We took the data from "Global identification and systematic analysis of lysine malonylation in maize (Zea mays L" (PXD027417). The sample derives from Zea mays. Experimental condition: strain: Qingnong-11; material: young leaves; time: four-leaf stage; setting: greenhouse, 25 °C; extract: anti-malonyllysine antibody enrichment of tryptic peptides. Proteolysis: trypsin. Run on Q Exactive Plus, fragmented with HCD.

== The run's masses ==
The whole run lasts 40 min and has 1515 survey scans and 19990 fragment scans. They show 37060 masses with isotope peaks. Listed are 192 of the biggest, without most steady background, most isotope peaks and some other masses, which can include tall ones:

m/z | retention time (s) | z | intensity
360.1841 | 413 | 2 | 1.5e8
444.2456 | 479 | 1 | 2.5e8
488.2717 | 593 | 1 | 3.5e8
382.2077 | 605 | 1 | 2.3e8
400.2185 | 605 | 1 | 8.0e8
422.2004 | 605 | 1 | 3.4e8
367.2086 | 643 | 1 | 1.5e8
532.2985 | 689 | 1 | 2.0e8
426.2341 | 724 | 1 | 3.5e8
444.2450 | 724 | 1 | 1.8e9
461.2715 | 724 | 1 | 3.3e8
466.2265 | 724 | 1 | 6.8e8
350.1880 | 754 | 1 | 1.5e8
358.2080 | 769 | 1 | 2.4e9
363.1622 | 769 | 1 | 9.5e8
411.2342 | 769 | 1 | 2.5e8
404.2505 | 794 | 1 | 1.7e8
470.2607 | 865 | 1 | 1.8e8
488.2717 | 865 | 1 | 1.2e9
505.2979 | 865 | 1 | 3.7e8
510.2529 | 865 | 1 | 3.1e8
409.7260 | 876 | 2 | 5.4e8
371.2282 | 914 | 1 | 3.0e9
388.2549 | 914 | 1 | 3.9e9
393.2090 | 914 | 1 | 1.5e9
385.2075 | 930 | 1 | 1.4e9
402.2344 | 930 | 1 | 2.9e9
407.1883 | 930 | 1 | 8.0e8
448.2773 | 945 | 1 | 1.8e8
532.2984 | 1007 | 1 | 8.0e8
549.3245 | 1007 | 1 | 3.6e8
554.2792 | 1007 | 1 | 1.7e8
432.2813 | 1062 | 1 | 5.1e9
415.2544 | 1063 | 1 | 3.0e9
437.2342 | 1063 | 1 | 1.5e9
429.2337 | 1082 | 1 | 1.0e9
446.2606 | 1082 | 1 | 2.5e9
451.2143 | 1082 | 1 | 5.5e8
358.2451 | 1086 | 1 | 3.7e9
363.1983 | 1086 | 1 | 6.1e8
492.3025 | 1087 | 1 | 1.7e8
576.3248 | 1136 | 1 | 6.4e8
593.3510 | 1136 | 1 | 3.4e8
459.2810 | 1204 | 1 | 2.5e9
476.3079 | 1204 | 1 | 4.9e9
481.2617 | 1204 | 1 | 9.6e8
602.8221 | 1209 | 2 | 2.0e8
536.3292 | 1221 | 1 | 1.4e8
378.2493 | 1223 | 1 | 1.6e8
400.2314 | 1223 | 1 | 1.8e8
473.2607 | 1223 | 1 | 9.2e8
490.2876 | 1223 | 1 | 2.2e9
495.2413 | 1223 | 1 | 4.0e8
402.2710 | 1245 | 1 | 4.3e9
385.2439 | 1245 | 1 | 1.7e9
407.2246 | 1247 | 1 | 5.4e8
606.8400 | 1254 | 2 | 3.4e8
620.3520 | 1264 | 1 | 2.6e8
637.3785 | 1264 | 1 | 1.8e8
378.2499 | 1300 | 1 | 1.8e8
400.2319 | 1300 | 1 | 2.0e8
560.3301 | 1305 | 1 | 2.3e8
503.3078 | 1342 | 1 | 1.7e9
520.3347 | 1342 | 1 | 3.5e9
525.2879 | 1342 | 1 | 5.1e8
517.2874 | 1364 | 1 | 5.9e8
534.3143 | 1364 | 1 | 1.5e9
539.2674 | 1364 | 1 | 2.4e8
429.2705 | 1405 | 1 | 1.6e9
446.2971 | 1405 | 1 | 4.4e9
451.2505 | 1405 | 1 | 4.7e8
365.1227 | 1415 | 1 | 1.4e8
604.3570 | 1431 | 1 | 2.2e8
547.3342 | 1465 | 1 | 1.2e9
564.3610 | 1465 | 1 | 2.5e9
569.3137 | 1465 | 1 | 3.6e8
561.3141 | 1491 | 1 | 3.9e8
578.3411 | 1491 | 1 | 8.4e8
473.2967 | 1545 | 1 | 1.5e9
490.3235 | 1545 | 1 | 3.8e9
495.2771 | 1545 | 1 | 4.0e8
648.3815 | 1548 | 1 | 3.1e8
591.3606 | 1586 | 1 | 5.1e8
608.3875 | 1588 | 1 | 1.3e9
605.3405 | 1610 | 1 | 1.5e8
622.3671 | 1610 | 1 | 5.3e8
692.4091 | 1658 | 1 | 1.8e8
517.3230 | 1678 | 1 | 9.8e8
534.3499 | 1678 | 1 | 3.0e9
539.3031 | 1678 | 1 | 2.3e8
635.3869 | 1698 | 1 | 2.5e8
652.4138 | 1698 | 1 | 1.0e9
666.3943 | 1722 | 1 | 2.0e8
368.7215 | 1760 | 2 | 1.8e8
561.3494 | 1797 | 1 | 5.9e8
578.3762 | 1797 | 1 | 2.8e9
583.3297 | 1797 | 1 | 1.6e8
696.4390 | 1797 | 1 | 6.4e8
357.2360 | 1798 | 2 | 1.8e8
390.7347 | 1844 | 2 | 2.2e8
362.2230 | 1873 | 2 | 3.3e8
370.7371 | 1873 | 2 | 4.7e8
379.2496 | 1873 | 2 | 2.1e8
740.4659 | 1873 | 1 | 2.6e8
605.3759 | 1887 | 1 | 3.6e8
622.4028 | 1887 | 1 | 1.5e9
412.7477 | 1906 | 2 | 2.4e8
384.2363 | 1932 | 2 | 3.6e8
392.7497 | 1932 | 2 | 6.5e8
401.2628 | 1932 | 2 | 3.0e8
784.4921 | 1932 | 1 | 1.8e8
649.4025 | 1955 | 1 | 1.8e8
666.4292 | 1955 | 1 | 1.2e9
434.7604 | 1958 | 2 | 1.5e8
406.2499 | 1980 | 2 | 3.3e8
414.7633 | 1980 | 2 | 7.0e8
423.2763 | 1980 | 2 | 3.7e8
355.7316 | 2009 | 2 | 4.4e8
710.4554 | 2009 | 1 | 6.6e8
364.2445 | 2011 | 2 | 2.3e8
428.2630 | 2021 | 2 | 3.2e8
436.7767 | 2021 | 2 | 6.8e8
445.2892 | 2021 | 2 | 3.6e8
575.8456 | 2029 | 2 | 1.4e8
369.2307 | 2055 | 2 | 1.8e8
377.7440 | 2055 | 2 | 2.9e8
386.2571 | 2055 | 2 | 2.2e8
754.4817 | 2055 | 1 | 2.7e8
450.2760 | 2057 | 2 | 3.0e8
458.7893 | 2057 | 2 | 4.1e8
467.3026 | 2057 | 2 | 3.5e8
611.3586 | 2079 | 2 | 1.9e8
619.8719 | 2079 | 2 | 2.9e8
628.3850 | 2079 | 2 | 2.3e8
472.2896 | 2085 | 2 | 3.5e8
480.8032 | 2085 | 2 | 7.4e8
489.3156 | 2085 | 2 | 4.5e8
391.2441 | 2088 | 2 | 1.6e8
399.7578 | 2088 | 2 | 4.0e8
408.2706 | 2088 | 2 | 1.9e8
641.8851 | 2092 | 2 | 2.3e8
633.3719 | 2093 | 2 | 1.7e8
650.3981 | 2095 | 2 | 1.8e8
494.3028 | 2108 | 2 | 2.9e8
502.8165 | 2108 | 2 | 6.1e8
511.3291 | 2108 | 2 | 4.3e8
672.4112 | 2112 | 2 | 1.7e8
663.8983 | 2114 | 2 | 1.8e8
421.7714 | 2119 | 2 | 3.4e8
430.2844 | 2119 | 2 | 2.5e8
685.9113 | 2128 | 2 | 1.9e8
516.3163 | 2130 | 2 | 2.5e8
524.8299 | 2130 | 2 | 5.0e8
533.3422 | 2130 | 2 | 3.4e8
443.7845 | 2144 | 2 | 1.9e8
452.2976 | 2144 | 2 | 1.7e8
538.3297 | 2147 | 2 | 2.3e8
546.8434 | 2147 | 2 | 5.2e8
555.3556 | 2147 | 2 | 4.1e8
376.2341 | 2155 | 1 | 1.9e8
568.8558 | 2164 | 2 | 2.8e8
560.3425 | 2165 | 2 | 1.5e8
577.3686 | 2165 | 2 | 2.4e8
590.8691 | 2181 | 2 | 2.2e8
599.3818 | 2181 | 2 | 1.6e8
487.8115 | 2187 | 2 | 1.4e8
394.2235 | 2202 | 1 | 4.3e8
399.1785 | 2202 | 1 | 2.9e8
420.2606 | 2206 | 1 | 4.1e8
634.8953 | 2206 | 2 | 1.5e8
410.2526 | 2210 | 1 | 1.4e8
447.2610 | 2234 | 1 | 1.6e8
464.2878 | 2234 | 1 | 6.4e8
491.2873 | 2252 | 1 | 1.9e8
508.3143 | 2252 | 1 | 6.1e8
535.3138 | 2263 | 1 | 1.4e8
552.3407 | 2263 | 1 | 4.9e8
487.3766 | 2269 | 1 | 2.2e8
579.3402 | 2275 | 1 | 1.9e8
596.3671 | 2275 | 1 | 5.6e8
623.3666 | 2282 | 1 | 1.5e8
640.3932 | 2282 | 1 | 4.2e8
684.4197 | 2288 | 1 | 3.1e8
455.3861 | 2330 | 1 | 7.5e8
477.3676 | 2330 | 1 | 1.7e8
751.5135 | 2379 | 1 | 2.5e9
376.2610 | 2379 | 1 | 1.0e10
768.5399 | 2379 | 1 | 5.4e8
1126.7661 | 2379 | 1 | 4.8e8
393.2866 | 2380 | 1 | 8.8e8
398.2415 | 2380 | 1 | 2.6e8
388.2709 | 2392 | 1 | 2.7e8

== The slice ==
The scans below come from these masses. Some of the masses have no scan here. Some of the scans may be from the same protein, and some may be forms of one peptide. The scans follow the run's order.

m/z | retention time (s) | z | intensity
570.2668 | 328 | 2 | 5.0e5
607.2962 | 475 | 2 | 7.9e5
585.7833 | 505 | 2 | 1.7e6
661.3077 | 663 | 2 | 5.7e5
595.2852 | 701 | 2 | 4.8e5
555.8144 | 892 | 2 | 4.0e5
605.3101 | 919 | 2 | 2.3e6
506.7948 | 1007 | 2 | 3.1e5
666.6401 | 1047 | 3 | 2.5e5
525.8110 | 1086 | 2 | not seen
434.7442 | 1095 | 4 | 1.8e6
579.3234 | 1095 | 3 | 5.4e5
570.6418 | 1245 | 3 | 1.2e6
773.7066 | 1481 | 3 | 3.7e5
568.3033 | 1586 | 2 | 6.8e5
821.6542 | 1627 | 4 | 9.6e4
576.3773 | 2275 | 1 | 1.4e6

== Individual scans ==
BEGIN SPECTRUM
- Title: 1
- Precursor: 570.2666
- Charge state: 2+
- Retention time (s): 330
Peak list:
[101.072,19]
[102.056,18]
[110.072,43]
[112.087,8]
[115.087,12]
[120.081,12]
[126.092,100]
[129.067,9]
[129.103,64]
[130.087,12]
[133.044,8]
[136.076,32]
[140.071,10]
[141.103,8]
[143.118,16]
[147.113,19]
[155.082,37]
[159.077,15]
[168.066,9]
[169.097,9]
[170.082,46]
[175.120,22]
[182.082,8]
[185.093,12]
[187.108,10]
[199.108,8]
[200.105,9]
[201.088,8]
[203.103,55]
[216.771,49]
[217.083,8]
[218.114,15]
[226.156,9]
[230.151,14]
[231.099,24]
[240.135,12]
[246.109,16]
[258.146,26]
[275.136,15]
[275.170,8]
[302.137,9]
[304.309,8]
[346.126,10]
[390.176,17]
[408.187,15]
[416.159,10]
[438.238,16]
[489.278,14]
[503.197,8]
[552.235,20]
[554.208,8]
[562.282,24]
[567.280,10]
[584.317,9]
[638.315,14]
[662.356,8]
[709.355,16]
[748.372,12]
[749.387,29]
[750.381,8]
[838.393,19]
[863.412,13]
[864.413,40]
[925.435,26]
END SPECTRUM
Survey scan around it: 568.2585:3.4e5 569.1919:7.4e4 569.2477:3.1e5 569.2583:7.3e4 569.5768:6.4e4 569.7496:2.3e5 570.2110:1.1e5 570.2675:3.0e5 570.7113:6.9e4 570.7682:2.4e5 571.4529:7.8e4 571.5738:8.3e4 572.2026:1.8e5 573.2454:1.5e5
Annotation:
y1	147.11
y2	275.17
y3	438.24
y4	567.28
y5	638.32
y6	709.36
y7	838.39
y8	925.44
b2	302.14
y1-H2O	129.10
y1-NH3	130.09
y2-NH3	258.15
y4-H2O++	275.14
a1	187.11
imm(Q)	101.07
imm(E)	102.06
imm(Y)	136.08
Candidate sequences:
1. K[+86.0004]SEAAEYQK | confident
From: 40S ribosomal protein S6 (LOC542529, A0A804UER0)

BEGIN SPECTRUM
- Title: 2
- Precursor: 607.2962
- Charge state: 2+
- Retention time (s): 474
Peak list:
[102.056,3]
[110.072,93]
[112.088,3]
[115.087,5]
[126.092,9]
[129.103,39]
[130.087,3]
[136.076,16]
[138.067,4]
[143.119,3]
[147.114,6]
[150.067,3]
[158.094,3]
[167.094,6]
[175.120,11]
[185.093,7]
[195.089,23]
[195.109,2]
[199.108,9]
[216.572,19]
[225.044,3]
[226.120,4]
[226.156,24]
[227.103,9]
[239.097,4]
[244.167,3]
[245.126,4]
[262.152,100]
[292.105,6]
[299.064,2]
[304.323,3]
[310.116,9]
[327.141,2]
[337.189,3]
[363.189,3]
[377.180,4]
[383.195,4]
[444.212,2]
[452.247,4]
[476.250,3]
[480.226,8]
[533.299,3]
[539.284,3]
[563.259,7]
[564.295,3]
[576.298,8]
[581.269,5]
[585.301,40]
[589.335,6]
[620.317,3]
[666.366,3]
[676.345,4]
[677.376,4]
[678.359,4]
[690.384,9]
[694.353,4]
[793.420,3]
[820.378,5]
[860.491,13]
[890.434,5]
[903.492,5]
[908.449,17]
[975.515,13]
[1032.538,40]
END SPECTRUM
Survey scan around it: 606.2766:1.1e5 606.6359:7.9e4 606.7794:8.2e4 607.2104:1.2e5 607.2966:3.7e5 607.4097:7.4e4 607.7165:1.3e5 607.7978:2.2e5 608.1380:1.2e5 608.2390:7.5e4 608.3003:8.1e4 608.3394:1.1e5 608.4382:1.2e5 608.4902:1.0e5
Annotation:
y1	175.12
y2	262.15
y3	377.18
y4	476.25
y5	589.34
y6	690.38
b2	195.09
b3	310.12
y1-NH3	158.09
y2-NH3	245.13
b3-H2O	292.11
a2	167.09
imm(H)	110.07
imm(R-NH3)	112.09
Candidate sequences:
1. HGDK[+86.0004]TIVDSR | confident
From: glutathione transferase (GSTF8_2, A0A8J8YNA9)

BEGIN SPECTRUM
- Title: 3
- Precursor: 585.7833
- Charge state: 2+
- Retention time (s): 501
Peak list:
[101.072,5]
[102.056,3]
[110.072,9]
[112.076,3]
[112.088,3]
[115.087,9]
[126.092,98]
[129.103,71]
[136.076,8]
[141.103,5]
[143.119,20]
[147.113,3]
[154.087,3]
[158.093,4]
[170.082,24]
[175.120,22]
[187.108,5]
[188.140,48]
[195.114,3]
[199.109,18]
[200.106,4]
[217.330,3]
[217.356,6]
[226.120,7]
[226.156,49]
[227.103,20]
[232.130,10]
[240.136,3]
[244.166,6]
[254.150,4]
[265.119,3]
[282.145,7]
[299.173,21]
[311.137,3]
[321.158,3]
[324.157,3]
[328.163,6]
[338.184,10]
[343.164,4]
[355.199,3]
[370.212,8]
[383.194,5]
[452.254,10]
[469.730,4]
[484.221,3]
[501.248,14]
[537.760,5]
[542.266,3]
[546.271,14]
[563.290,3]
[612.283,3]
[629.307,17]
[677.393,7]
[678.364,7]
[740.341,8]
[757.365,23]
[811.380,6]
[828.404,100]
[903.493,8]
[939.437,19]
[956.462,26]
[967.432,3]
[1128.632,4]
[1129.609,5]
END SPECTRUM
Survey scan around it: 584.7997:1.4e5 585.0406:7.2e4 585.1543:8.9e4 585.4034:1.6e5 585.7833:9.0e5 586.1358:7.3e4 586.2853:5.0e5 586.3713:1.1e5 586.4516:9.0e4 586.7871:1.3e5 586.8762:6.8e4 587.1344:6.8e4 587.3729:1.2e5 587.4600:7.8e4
Annotation:
y1	175.12
y2	338.18
y3	501.25
y4	629.31
y5	757.37
y6	828.40
y7	956.46
b2	343.16
y1-NH3	158.09
y2-NH3	321.16
y3-NH3	484.22
y4-NH3	612.28
y5-NH3	740.34
y6-NH3	811.38
y7-NH3	939.44
a1	187.11
int. QAQ	328.16
imm(Q)	101.07
imm(R-NH3)	112.09
imm(Y)	136.08
Candidate sequences:
1. K[+86.0004]QAQQYYR | confident
From: Proteasome subunit alpha type-2 (ZEAMMB73_Zm00001d051211, A0A1D6Q5L0)

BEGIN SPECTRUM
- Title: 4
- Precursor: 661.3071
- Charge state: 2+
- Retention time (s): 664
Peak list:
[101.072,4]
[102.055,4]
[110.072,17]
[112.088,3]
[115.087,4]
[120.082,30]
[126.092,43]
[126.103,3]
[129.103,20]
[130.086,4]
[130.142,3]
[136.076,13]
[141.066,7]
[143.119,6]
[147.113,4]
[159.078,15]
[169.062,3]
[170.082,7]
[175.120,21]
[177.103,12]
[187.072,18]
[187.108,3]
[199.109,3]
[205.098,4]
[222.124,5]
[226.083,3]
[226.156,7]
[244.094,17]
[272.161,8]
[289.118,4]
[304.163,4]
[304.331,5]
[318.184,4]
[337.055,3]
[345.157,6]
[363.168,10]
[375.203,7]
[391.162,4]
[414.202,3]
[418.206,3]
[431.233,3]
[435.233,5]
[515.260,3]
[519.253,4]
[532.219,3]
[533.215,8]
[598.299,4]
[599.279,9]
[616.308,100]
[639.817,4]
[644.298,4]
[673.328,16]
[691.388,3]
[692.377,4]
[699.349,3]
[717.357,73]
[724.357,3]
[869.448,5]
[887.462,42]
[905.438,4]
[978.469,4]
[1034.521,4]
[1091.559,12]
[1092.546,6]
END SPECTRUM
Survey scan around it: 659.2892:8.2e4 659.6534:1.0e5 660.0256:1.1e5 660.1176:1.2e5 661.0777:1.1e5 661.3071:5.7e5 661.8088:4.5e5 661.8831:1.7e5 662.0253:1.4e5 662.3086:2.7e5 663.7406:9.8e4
Annotation:
y1	175.12
y2	304.16
y3	418.21
y4	519.25
y5	616.31
y6	717.36
b2	187.07
b3	244.09
b4	391.16
y5-H2O	598.30
y5-NH3	599.28
y6-H2O	699.35
b2-H2O	169.06
b3-H2O	226.08
a2	159.08
a4	363.17
int. GF-CO	177.10
int. TP	199.11
int. GF	205.10
int. TPTN	414.20
imm(E)	102.06
imm(R-NH3)	112.09
imm(F)	120.08
Candidate sequences:
1. GEGFK[+86.0004]TPTNER | confident
From: Peptide-methionine (R)-S-oxide reductase (LOC100273309, A0A1D6FQJ4)

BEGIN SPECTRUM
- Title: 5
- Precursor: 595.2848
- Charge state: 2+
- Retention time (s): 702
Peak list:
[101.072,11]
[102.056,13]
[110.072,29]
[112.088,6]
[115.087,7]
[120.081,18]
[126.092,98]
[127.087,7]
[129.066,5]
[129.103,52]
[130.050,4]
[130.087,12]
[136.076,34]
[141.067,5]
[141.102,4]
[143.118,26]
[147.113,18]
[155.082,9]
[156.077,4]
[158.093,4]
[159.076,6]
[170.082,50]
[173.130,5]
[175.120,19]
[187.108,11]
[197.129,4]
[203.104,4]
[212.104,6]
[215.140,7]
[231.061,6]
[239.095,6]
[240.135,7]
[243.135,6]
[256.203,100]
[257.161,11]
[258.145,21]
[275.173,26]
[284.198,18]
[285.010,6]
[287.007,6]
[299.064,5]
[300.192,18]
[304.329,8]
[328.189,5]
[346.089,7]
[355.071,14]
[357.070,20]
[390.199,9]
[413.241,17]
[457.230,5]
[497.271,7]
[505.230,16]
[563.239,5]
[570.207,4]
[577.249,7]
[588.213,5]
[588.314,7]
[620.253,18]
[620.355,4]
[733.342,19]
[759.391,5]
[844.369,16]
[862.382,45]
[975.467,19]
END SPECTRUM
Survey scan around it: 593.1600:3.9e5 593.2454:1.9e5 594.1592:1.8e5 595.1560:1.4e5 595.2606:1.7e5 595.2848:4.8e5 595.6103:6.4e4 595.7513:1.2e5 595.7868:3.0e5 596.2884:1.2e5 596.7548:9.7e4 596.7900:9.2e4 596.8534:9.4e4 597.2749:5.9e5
Annotation:
y1	147.11
y2	275.17
y3	390.20
y4	505.23
y5	620.25
y6	733.34
y7	862.38
y8	975.47
b2	328.19
b3	457.23
y1-H2O	129.10
y1-NH3	130.09
y2-H2O	257.16
y2-NH3	258.15
y7-H2O	844.37
a1	187.11
a2	300.19
int. DDD	346.09
imm(Q)	101.07
imm(E)	102.06
Candidate sequences:
1. K[+86.0004]LEIDDDQK | confident
From: 40S ribosomal protein S6 (LOC542529, A0A804UER0)

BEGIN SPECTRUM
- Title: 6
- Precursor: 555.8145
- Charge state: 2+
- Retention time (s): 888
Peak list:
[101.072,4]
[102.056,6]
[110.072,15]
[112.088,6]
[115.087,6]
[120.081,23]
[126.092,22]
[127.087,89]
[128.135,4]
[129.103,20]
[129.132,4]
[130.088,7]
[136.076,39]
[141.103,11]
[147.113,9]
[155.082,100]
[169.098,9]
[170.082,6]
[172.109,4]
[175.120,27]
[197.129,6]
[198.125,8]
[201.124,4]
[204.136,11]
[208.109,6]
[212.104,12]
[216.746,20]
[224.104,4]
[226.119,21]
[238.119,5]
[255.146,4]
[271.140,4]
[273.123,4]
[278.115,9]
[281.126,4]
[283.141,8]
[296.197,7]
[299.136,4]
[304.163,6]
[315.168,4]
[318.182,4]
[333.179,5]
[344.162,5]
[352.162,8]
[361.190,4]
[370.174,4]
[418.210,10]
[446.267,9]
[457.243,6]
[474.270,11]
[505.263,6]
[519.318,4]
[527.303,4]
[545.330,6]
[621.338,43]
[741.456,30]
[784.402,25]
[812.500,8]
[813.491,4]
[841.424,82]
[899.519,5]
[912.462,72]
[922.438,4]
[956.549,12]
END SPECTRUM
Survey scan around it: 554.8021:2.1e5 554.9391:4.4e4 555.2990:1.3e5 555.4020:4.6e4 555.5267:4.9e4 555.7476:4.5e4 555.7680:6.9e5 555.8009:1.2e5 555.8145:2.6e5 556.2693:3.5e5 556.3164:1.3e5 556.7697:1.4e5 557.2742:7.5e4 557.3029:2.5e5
Annotation:
y1	147.11
y2	204.14
y3	333.18
y4	446.27
y5	545.33
y7	741.46
y8	812.50
y9	899.52
y10	956.55
y11++	527.30
b2	155.08
b3	212.10
b4	299.14
b5	370.17
y1-H2O	129.10
y1-NH3	130.09
y3-H2O	315.17
b4-H2O	281.13
b5-H2O	352.16
a2	127.09
a4	271.14
int. PVV	296.20
imm(E)	102.06
y8 M+1	813.49
Candidate sequences:
1. GPGSAPVVLEGK | confident
From: Mitochondrial glycoprotein (LOC100283099, A0A804QHF3)

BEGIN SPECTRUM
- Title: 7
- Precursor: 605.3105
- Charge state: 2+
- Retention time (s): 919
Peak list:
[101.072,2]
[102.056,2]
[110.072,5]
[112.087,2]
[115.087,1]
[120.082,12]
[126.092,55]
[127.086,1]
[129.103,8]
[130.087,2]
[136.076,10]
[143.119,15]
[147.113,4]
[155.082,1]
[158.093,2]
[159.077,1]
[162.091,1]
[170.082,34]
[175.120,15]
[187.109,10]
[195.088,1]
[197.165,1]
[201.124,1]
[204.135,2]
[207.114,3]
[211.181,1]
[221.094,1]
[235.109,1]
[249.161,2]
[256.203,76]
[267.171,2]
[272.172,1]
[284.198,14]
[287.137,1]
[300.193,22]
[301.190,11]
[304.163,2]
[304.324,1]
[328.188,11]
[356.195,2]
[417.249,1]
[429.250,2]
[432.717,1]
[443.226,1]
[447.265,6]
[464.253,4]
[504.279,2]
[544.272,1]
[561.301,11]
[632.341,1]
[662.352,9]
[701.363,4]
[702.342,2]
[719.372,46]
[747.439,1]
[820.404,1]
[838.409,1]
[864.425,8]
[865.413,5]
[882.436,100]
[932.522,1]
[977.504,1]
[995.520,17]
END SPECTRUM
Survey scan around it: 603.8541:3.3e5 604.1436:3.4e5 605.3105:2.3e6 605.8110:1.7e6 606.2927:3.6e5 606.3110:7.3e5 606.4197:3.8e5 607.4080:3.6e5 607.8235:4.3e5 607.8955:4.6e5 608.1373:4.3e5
Annotation:
y1	175.12
y2	304.16
y3	417.25
y4	504.28
y5	561.30
y6	662.35
y7	719.37
y8	882.44
y9	995.52
b2	328.19
y1-NH3	158.09
y2-NH3	287.14
y5-NH3	544.27
y7-H2O	701.36
y7-NH3	702.34
y8-H2O	864.43
y8-NH3	865.41
y8-H2O++	432.72
y9-H2O	977.50
a1	187.11
a2	300.19
int. GT	159.08
int. SL	201.12
int. YG	221.09
imm(E)	102.06
imm(R-NH3)	112.09
imm(Y)	136.08
Candidate sequences:
1. K[+86.0004]LYGTGSLER | confident
From: glutathione transferase (GSTF8_2, A0A8J8YNA9)

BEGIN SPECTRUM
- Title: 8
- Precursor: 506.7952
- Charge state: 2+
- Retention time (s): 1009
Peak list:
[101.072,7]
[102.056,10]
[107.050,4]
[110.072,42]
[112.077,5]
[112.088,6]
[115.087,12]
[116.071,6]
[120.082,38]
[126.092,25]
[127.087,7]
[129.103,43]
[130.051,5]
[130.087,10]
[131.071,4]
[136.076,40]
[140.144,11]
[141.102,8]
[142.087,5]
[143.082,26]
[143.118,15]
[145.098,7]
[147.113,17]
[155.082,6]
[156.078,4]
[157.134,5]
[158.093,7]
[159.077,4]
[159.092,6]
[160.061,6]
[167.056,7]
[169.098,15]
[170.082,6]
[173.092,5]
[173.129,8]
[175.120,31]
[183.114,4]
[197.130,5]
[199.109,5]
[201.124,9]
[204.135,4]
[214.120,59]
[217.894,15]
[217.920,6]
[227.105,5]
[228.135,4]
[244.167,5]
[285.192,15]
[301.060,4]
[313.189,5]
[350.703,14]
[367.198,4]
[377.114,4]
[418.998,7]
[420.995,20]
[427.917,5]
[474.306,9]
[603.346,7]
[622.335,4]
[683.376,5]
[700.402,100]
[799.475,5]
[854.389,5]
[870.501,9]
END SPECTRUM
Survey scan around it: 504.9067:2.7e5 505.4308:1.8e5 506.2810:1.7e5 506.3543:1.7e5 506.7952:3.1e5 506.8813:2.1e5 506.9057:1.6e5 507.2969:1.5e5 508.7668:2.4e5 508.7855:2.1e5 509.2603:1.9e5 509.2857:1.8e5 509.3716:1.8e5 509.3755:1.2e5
Annotation:
y1	175.12
y4	474.31
y5	603.35
y6	700.40
y6++	350.70
y7	799.48
y8	870.50
b2	143.08
b3	214.12
b4	313.19
y1-NH3	158.09
y6-NH3	683.38
a2	115.09
a4	285.19
imm(E)	102.06
imm(R-NH3)	112.09
Candidate sequences:
1. AAAVPESVLR | confident
From: 60S ribosomal protein L7-4 (Zm00014a_003371, A0A9K3Y784)

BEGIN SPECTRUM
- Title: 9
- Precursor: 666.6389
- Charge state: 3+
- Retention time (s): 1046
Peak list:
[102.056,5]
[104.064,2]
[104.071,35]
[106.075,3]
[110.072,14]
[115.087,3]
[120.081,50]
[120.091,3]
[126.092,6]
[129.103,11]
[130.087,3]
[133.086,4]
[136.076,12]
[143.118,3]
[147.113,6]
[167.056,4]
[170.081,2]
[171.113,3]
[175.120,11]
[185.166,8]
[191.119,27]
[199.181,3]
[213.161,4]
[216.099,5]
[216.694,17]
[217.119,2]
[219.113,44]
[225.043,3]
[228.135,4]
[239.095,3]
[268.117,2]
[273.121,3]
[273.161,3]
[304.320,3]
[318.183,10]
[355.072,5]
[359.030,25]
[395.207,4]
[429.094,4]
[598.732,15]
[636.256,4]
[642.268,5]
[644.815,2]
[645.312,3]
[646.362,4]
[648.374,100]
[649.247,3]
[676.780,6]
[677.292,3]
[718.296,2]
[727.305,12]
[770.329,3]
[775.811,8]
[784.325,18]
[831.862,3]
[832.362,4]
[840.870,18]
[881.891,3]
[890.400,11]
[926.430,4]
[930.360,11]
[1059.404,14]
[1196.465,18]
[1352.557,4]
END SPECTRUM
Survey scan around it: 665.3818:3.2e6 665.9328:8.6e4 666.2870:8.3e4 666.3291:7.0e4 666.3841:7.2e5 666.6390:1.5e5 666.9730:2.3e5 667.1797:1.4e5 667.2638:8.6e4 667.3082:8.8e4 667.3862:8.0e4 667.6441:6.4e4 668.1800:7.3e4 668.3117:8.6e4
Annotation:
y1	175.12
y3	395.21
y5	642.27
y6	770.33
y7	930.36
y8	1059.40
y9	1196.47
y9++	598.73
y11	1352.56
y11++	676.78
y12++	727.31
y13++	784.33
y14++	840.87
y15++	890.40
b2	219.11
b3	318.18
b6	646.36
y12-H2O++	718.30
y13-NH3++	775.81
y14-H2O++	831.86
y14-NH3++	832.36
y15-NH3++	881.89
a2	191.12
int. AV-CO	143.12
int. AV	171.11
int. VL-CO	185.17
int. VL	213.16
int. NT	216.10
int. LN	228.14
int. NTG	273.12
imm(E)	102.06
imm(H)	110.07
imm(F)	120.08
imm(Y)	136.08
y11++ M+1	677.29
Candidate sequences:
1. FAVLNTGVHEC[+57.0215]QSC[+57.0215]GYR | confident
From: Rubredoxin-like domain-containing protein (LOC103644215, A0A804M5Z4)

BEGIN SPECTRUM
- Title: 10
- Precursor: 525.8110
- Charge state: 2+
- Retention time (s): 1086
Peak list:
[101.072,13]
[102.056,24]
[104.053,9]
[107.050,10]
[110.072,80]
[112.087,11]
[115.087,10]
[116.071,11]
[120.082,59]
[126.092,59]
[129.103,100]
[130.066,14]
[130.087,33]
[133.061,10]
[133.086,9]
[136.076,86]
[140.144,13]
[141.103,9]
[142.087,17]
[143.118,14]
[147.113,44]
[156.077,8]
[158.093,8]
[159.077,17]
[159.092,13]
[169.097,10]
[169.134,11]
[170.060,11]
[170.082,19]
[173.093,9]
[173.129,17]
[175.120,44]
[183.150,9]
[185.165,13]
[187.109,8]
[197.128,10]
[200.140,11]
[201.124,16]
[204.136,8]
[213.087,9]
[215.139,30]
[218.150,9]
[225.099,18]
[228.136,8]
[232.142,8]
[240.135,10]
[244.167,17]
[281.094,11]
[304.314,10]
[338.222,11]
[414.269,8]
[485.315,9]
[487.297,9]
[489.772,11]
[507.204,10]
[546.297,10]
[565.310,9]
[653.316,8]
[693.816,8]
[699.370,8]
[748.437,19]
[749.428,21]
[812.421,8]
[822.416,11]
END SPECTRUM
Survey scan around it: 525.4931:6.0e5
Annotation: nothing assigned
Candidate sequences: not identified

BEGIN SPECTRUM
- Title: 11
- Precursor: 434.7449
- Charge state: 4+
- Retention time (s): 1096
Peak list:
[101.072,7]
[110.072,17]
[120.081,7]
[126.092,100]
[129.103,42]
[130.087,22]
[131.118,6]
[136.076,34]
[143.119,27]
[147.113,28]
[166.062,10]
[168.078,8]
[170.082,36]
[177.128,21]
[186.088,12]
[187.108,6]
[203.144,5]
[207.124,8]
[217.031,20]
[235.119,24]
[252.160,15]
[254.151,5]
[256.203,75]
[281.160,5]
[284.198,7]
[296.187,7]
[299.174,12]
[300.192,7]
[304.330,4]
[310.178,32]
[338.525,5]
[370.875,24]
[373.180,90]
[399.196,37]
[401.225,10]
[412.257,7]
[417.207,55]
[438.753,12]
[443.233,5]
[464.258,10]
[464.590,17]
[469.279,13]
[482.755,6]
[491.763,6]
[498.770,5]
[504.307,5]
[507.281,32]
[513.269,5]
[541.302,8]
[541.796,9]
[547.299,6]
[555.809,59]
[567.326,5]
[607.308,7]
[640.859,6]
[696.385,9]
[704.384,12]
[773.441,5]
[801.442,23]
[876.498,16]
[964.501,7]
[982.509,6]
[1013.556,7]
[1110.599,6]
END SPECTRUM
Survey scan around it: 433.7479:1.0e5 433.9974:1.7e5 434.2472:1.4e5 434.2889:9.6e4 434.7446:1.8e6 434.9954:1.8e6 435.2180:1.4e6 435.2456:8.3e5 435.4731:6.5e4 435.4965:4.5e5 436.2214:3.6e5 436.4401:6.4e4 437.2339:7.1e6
Annotation:
y1	147.11
y2	310.18
y5	607.31
y7	876.50
y7++	438.75
y8	1013.56
y8++	507.28
y8+++	338.53
y9++	555.81
y9+++	370.88
y11++	640.86
b4	513.27
y1-H2O	129.10
y1-NH3	130.09
y8-NH3++	498.77
y9-NH3++	547.30
a1	187.11
a2	300.19
int. IQG	299.17
int. IQGI	412.26
int. PHLR	504.31
imm(Q)	101.07
imm(H)	110.07
imm(Y)	136.08
Candidate sequences:
1. K[+86.0004]IQGIPHLRPAEYK | confident
From: 60S ribosomal protein L34 (B6UH15)

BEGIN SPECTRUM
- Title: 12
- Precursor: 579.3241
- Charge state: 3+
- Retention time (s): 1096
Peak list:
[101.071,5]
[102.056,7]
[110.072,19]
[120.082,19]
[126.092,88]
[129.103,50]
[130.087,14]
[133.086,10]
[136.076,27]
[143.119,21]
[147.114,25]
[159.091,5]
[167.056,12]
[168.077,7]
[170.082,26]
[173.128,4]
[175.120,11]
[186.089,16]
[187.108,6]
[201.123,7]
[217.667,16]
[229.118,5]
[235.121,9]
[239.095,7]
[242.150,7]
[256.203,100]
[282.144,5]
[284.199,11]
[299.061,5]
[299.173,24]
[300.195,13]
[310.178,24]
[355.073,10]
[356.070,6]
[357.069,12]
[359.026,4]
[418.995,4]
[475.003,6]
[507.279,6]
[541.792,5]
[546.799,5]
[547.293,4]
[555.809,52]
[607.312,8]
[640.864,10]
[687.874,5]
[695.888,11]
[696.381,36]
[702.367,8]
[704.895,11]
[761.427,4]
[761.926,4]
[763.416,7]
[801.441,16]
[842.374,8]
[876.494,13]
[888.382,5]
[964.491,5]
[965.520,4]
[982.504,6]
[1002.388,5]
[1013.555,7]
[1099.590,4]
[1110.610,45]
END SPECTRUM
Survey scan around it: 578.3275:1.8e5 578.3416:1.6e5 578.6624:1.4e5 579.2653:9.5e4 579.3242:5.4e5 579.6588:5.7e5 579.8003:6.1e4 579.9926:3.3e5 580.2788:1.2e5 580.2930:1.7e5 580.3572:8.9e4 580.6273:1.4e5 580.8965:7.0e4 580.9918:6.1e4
Same neutral mass as scan 11, at another charge and at about the same time. Recurring here: that scan's y1, y2, y5, y7, y8, y8++, y9++ and y11++.
Annotation:
y1	147.11
y2	310.18
y5	607.31
y6	763.42
y7	876.49
y8	1013.56
y8++	507.28
y9	1110.61
y9++	555.81
y11++	640.86
y12++	704.90
y13++	761.43
y1-H2O	129.10
y1-NH3	130.09
y9-H2O++	546.80
y9-NH3++	547.29
y12-H2O++	695.89
y12-NH3++	696.38
a1	187.11
a2	300.20
int. IQG	299.17
imm(Q)	101.07
imm(E)	102.06
imm(H)	110.07
imm(Y)	136.08
y13++ M+1	761.93
Candidate sequences:
1. K[+86.0004]IQGIPHLRPAEYK | confident
From: 60S ribosomal protein L34 (B6UH15)

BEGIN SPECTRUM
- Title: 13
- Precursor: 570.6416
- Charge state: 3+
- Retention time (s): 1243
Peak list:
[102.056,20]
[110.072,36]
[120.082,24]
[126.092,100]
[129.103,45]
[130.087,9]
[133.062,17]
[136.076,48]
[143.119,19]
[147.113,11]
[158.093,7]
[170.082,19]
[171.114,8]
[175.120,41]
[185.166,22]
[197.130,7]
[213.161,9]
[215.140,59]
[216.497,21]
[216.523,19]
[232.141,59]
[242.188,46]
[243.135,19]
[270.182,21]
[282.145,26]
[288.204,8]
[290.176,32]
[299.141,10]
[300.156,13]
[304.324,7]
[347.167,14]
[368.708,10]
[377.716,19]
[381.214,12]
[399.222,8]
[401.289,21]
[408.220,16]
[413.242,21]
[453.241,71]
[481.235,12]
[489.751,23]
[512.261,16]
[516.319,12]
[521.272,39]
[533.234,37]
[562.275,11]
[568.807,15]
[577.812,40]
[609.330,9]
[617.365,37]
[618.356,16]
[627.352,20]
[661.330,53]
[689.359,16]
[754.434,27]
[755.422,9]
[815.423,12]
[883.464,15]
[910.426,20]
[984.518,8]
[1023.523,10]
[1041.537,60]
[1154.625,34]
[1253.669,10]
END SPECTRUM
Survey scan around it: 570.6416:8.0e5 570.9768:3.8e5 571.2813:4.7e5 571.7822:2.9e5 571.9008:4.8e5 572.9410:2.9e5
Annotation:
y1	175.12
y2	288.20
y3	401.29
y4	516.32
y5	617.37
y6	754.43
y6++	377.72
y7	883.46
y8	984.52
y9	1041.54
y9++	521.27
y10	1154.63
y10++	577.81
y11++	627.35
b2	243.14
y1-NH3	158.09
y6-H2O++	368.71
y9-H2O	1023.52
y9-H2O++	512.26
y10-H2O++	568.81
a2	215.14
int. VIG	270.18
imm(E)	102.06
imm(H)	110.07
Candidate sequences:
1. LEK[+86.0004]VIGTEHTDIIR | confident
From: Sucrose synthase 1 (SH-1, P04712)

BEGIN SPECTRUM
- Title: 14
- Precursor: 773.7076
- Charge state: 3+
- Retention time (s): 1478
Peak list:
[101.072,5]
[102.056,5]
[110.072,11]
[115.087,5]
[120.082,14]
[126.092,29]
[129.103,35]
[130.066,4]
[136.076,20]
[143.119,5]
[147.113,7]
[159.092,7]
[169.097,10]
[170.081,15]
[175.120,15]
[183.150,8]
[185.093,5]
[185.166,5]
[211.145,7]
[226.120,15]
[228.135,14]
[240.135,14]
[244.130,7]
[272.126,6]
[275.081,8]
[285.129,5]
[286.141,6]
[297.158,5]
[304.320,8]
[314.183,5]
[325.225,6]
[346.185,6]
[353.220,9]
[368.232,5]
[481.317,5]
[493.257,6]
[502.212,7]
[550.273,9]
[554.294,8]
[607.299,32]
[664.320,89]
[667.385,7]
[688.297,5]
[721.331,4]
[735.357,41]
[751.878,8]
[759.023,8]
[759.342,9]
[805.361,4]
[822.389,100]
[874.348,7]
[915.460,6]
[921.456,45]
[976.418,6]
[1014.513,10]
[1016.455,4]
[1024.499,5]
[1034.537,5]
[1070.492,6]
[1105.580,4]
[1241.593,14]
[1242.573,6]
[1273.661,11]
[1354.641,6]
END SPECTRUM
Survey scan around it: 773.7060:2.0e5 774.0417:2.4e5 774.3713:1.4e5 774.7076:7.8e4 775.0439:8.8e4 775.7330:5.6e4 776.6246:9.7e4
Annotation:
y1	175.12
y4	346.19
y5	493.26
y6	550.27
y7	607.30
y8	664.32
y9	735.36
y10	822.39
y11	921.46
y12	1034.54
y13	1105.58
y15	1273.66
y21++	1024.50
b2	272.13
y10-NH3	805.36
a2	244.13
int. PA	169.10
int. PAA	240.14
int. NC[+57.0215]	275.08
int. PAAI	353.22
int. KPAA	368.23
imm(F)	120.08
imm(W)	159.09
Candidate sequences:
1. GK[+86.0004]NC[+57.0215]WADKPAAIVSAGGGFGGGR | probable
From: NAD(P)H dehydrogenase (quinone) (B6T653)

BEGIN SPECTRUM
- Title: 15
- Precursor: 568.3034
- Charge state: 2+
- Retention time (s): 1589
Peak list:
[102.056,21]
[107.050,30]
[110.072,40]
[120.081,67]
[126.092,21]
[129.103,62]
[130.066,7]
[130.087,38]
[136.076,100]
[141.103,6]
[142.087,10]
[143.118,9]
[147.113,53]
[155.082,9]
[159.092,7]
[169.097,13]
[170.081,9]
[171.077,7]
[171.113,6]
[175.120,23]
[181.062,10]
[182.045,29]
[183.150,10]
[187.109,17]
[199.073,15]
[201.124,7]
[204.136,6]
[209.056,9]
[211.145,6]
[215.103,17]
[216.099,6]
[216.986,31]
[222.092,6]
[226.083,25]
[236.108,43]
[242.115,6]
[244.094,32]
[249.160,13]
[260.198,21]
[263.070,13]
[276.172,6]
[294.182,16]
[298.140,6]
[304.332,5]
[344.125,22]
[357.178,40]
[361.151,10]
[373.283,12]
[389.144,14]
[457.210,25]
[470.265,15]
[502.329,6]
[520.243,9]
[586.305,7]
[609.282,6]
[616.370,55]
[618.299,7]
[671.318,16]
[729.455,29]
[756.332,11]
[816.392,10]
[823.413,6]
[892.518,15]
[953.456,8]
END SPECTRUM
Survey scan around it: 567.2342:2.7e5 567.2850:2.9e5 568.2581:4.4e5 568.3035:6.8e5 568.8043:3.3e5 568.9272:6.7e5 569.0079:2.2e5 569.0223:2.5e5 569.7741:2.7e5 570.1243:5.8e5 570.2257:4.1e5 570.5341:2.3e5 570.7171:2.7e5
Annotation:
y1	147.11
y2	260.20
y3	373.28
y4	502.33
y5	616.37
y6	729.46
y7	892.52
b2	244.09
b4	520.24
y1-H2O	129.10
y1-NH3	130.09
b2-H2O	226.08
b3-H2O	389.14
a1	102.06
a2	216.10
int. INE	357.18
int. INEL	470.27
imm(Y)	136.08
Candidate sequences:
1. ENYINELIK | confident
From: 60S ribosomal protein L7-4 (Zm00014a_003371, A0A9K3Y784)

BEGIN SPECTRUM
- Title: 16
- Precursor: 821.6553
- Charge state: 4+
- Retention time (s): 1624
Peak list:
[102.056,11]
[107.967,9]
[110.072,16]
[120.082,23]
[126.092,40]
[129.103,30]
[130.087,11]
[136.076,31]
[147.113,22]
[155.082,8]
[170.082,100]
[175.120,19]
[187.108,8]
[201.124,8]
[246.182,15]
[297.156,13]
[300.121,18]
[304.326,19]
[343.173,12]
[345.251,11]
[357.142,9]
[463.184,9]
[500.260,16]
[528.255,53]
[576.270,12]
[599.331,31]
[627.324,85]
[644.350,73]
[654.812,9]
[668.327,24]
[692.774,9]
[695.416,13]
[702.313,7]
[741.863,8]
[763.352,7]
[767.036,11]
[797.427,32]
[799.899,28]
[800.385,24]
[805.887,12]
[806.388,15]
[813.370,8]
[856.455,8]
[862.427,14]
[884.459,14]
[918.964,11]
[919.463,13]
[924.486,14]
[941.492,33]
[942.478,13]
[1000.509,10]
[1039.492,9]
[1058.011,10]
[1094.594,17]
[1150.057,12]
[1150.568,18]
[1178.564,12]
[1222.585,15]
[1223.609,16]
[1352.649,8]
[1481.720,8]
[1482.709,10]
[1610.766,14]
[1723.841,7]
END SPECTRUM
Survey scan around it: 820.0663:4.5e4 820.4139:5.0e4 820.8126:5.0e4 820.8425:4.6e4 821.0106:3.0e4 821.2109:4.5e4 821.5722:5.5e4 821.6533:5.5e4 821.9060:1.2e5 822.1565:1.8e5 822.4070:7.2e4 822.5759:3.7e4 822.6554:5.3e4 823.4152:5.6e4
Annotation:
y1	147.11
y2	246.18
y3	345.25
y6	695.42
y8	924.49
y10	1094.59
y11	1223.61
y12	1352.65
y13	1481.72
y14	1610.77
y14++	805.89
y15	1723.84
y15++	862.43
y16++	918.96
y17++	1000.51
y18++	1058.01
y20++	1150.06
y20+++	767.04
y21++	1178.56
y24+++	919.46
b3	343.17
b6	528.26
b7	627.32
y1-H2O	129.10
y1-NH3	130.09
y12-NH3++	668.33
b12-H2O++	576.27
a6	500.26
a7	599.33
int. GP	155.08
int. PSD	300.12
int. GPSD	357.14
int. PSDY	463.18
imm(E)	102.06
imm(H)	110.07
imm(Y)	136.08
y14++ M+1	806.39
y20++ M+1	1150.57
y13 M+1	1482.71
Candidate sequences:
1. RADGGAVK[+86.0004]SGPSDYLIEEEEGLNDHNVVVK | confident
From: H(+)-exporting diphosphatase (vpp1, Q5K3Q7)

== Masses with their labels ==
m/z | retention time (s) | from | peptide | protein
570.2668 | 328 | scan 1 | K[+86.0004]SEAAEYQK | 40S ribosomal protein S6 (A0A804UER0)
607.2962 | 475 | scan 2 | HGDK[+86.0004]TIVDSR | glutathione transferase (A0A8J8YNA9)
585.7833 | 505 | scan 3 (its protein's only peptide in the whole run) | K[+86.0004]QAQQYYR | Proteasome subunit alpha type-2 (A0A1D6Q5L0) (rests on one peptide)
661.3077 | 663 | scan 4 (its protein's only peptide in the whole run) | GEGFK[+86.0004]TPTNER | Peptide-methionine (R)-S-oxide reductase (A0A1D6FQJ4) (rests on one peptide)
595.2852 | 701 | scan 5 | K[+86.0004]LEIDDDQK | 40S ribosomal protein S6 (A0A804UER0)
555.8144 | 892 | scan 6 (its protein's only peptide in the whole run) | GPGSAPVVLEGK | Mitochondrial glycoprotein (A0A804QHF3) (rests on one peptide)
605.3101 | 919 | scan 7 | K[+86.0004]LYGTGSLER | glutathione transferase (A0A8J8YNA9)
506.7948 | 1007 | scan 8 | AAAVPESVLR | 60S ribosomal protein L7-4 (A0A9K3Y784)
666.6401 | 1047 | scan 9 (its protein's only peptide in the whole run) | FAVLNTGVHEC[+57.0215]QSC[+57.0215]GYR | Rubredoxin-like domain-containing protein (A0A804M5Z4) (rests on one peptide)
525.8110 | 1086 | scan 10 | unassigned | -
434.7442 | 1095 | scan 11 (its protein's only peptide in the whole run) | K[+86.0004]IQGIPHLRPAEYK | 60S ribosomal protein L34 (B6UH15) (rests on one peptide)
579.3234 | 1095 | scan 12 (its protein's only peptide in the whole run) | K[+86.0004]IQGIPHLRPAEYK | 60S ribosomal protein L34 (B6UH15) (rests on one peptide)
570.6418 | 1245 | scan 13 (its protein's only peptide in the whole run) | LEK[+86.0004]VIGTEHTDIIR | SH-1 (rests on one peptide)
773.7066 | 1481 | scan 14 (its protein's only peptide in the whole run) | GK[+86.0004]NC[+57.0215]WADKPAAIVSAGGGFGGGR | NAD(P)H dehydrogenase (quinone) (B6T653) (rests on one peptide)
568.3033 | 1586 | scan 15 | ENYINELIK | 60S ribosomal protein L7-4 (A0A9K3Y784)
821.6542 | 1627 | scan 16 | RADGGAVK[+86.0004]SGPSDYLIEEEEGLNDHNVVVK | vpp1
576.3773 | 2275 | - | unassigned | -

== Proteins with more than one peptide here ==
- Scans 1 and 5: 2 peptides of 40S ribosomal protein S6 (LOC542529, A0A804UER0). These scans cover residues 15-23 and 248-256 of its 292 residues.
- Scans 2 and 7: 2 peptides of glutathione transferase (GSTF8_2, A0A8J8YNA9). These scans cover residues 61-70 and 87-96 of its 225 residues.
- Scans 8 and 15: 2 peptides of 60S ribosomal protein L7-4 (Zm00014a_003371, A0A9K3Y784). These scans cover residues 8-17 and 234-242 of its 245 residues.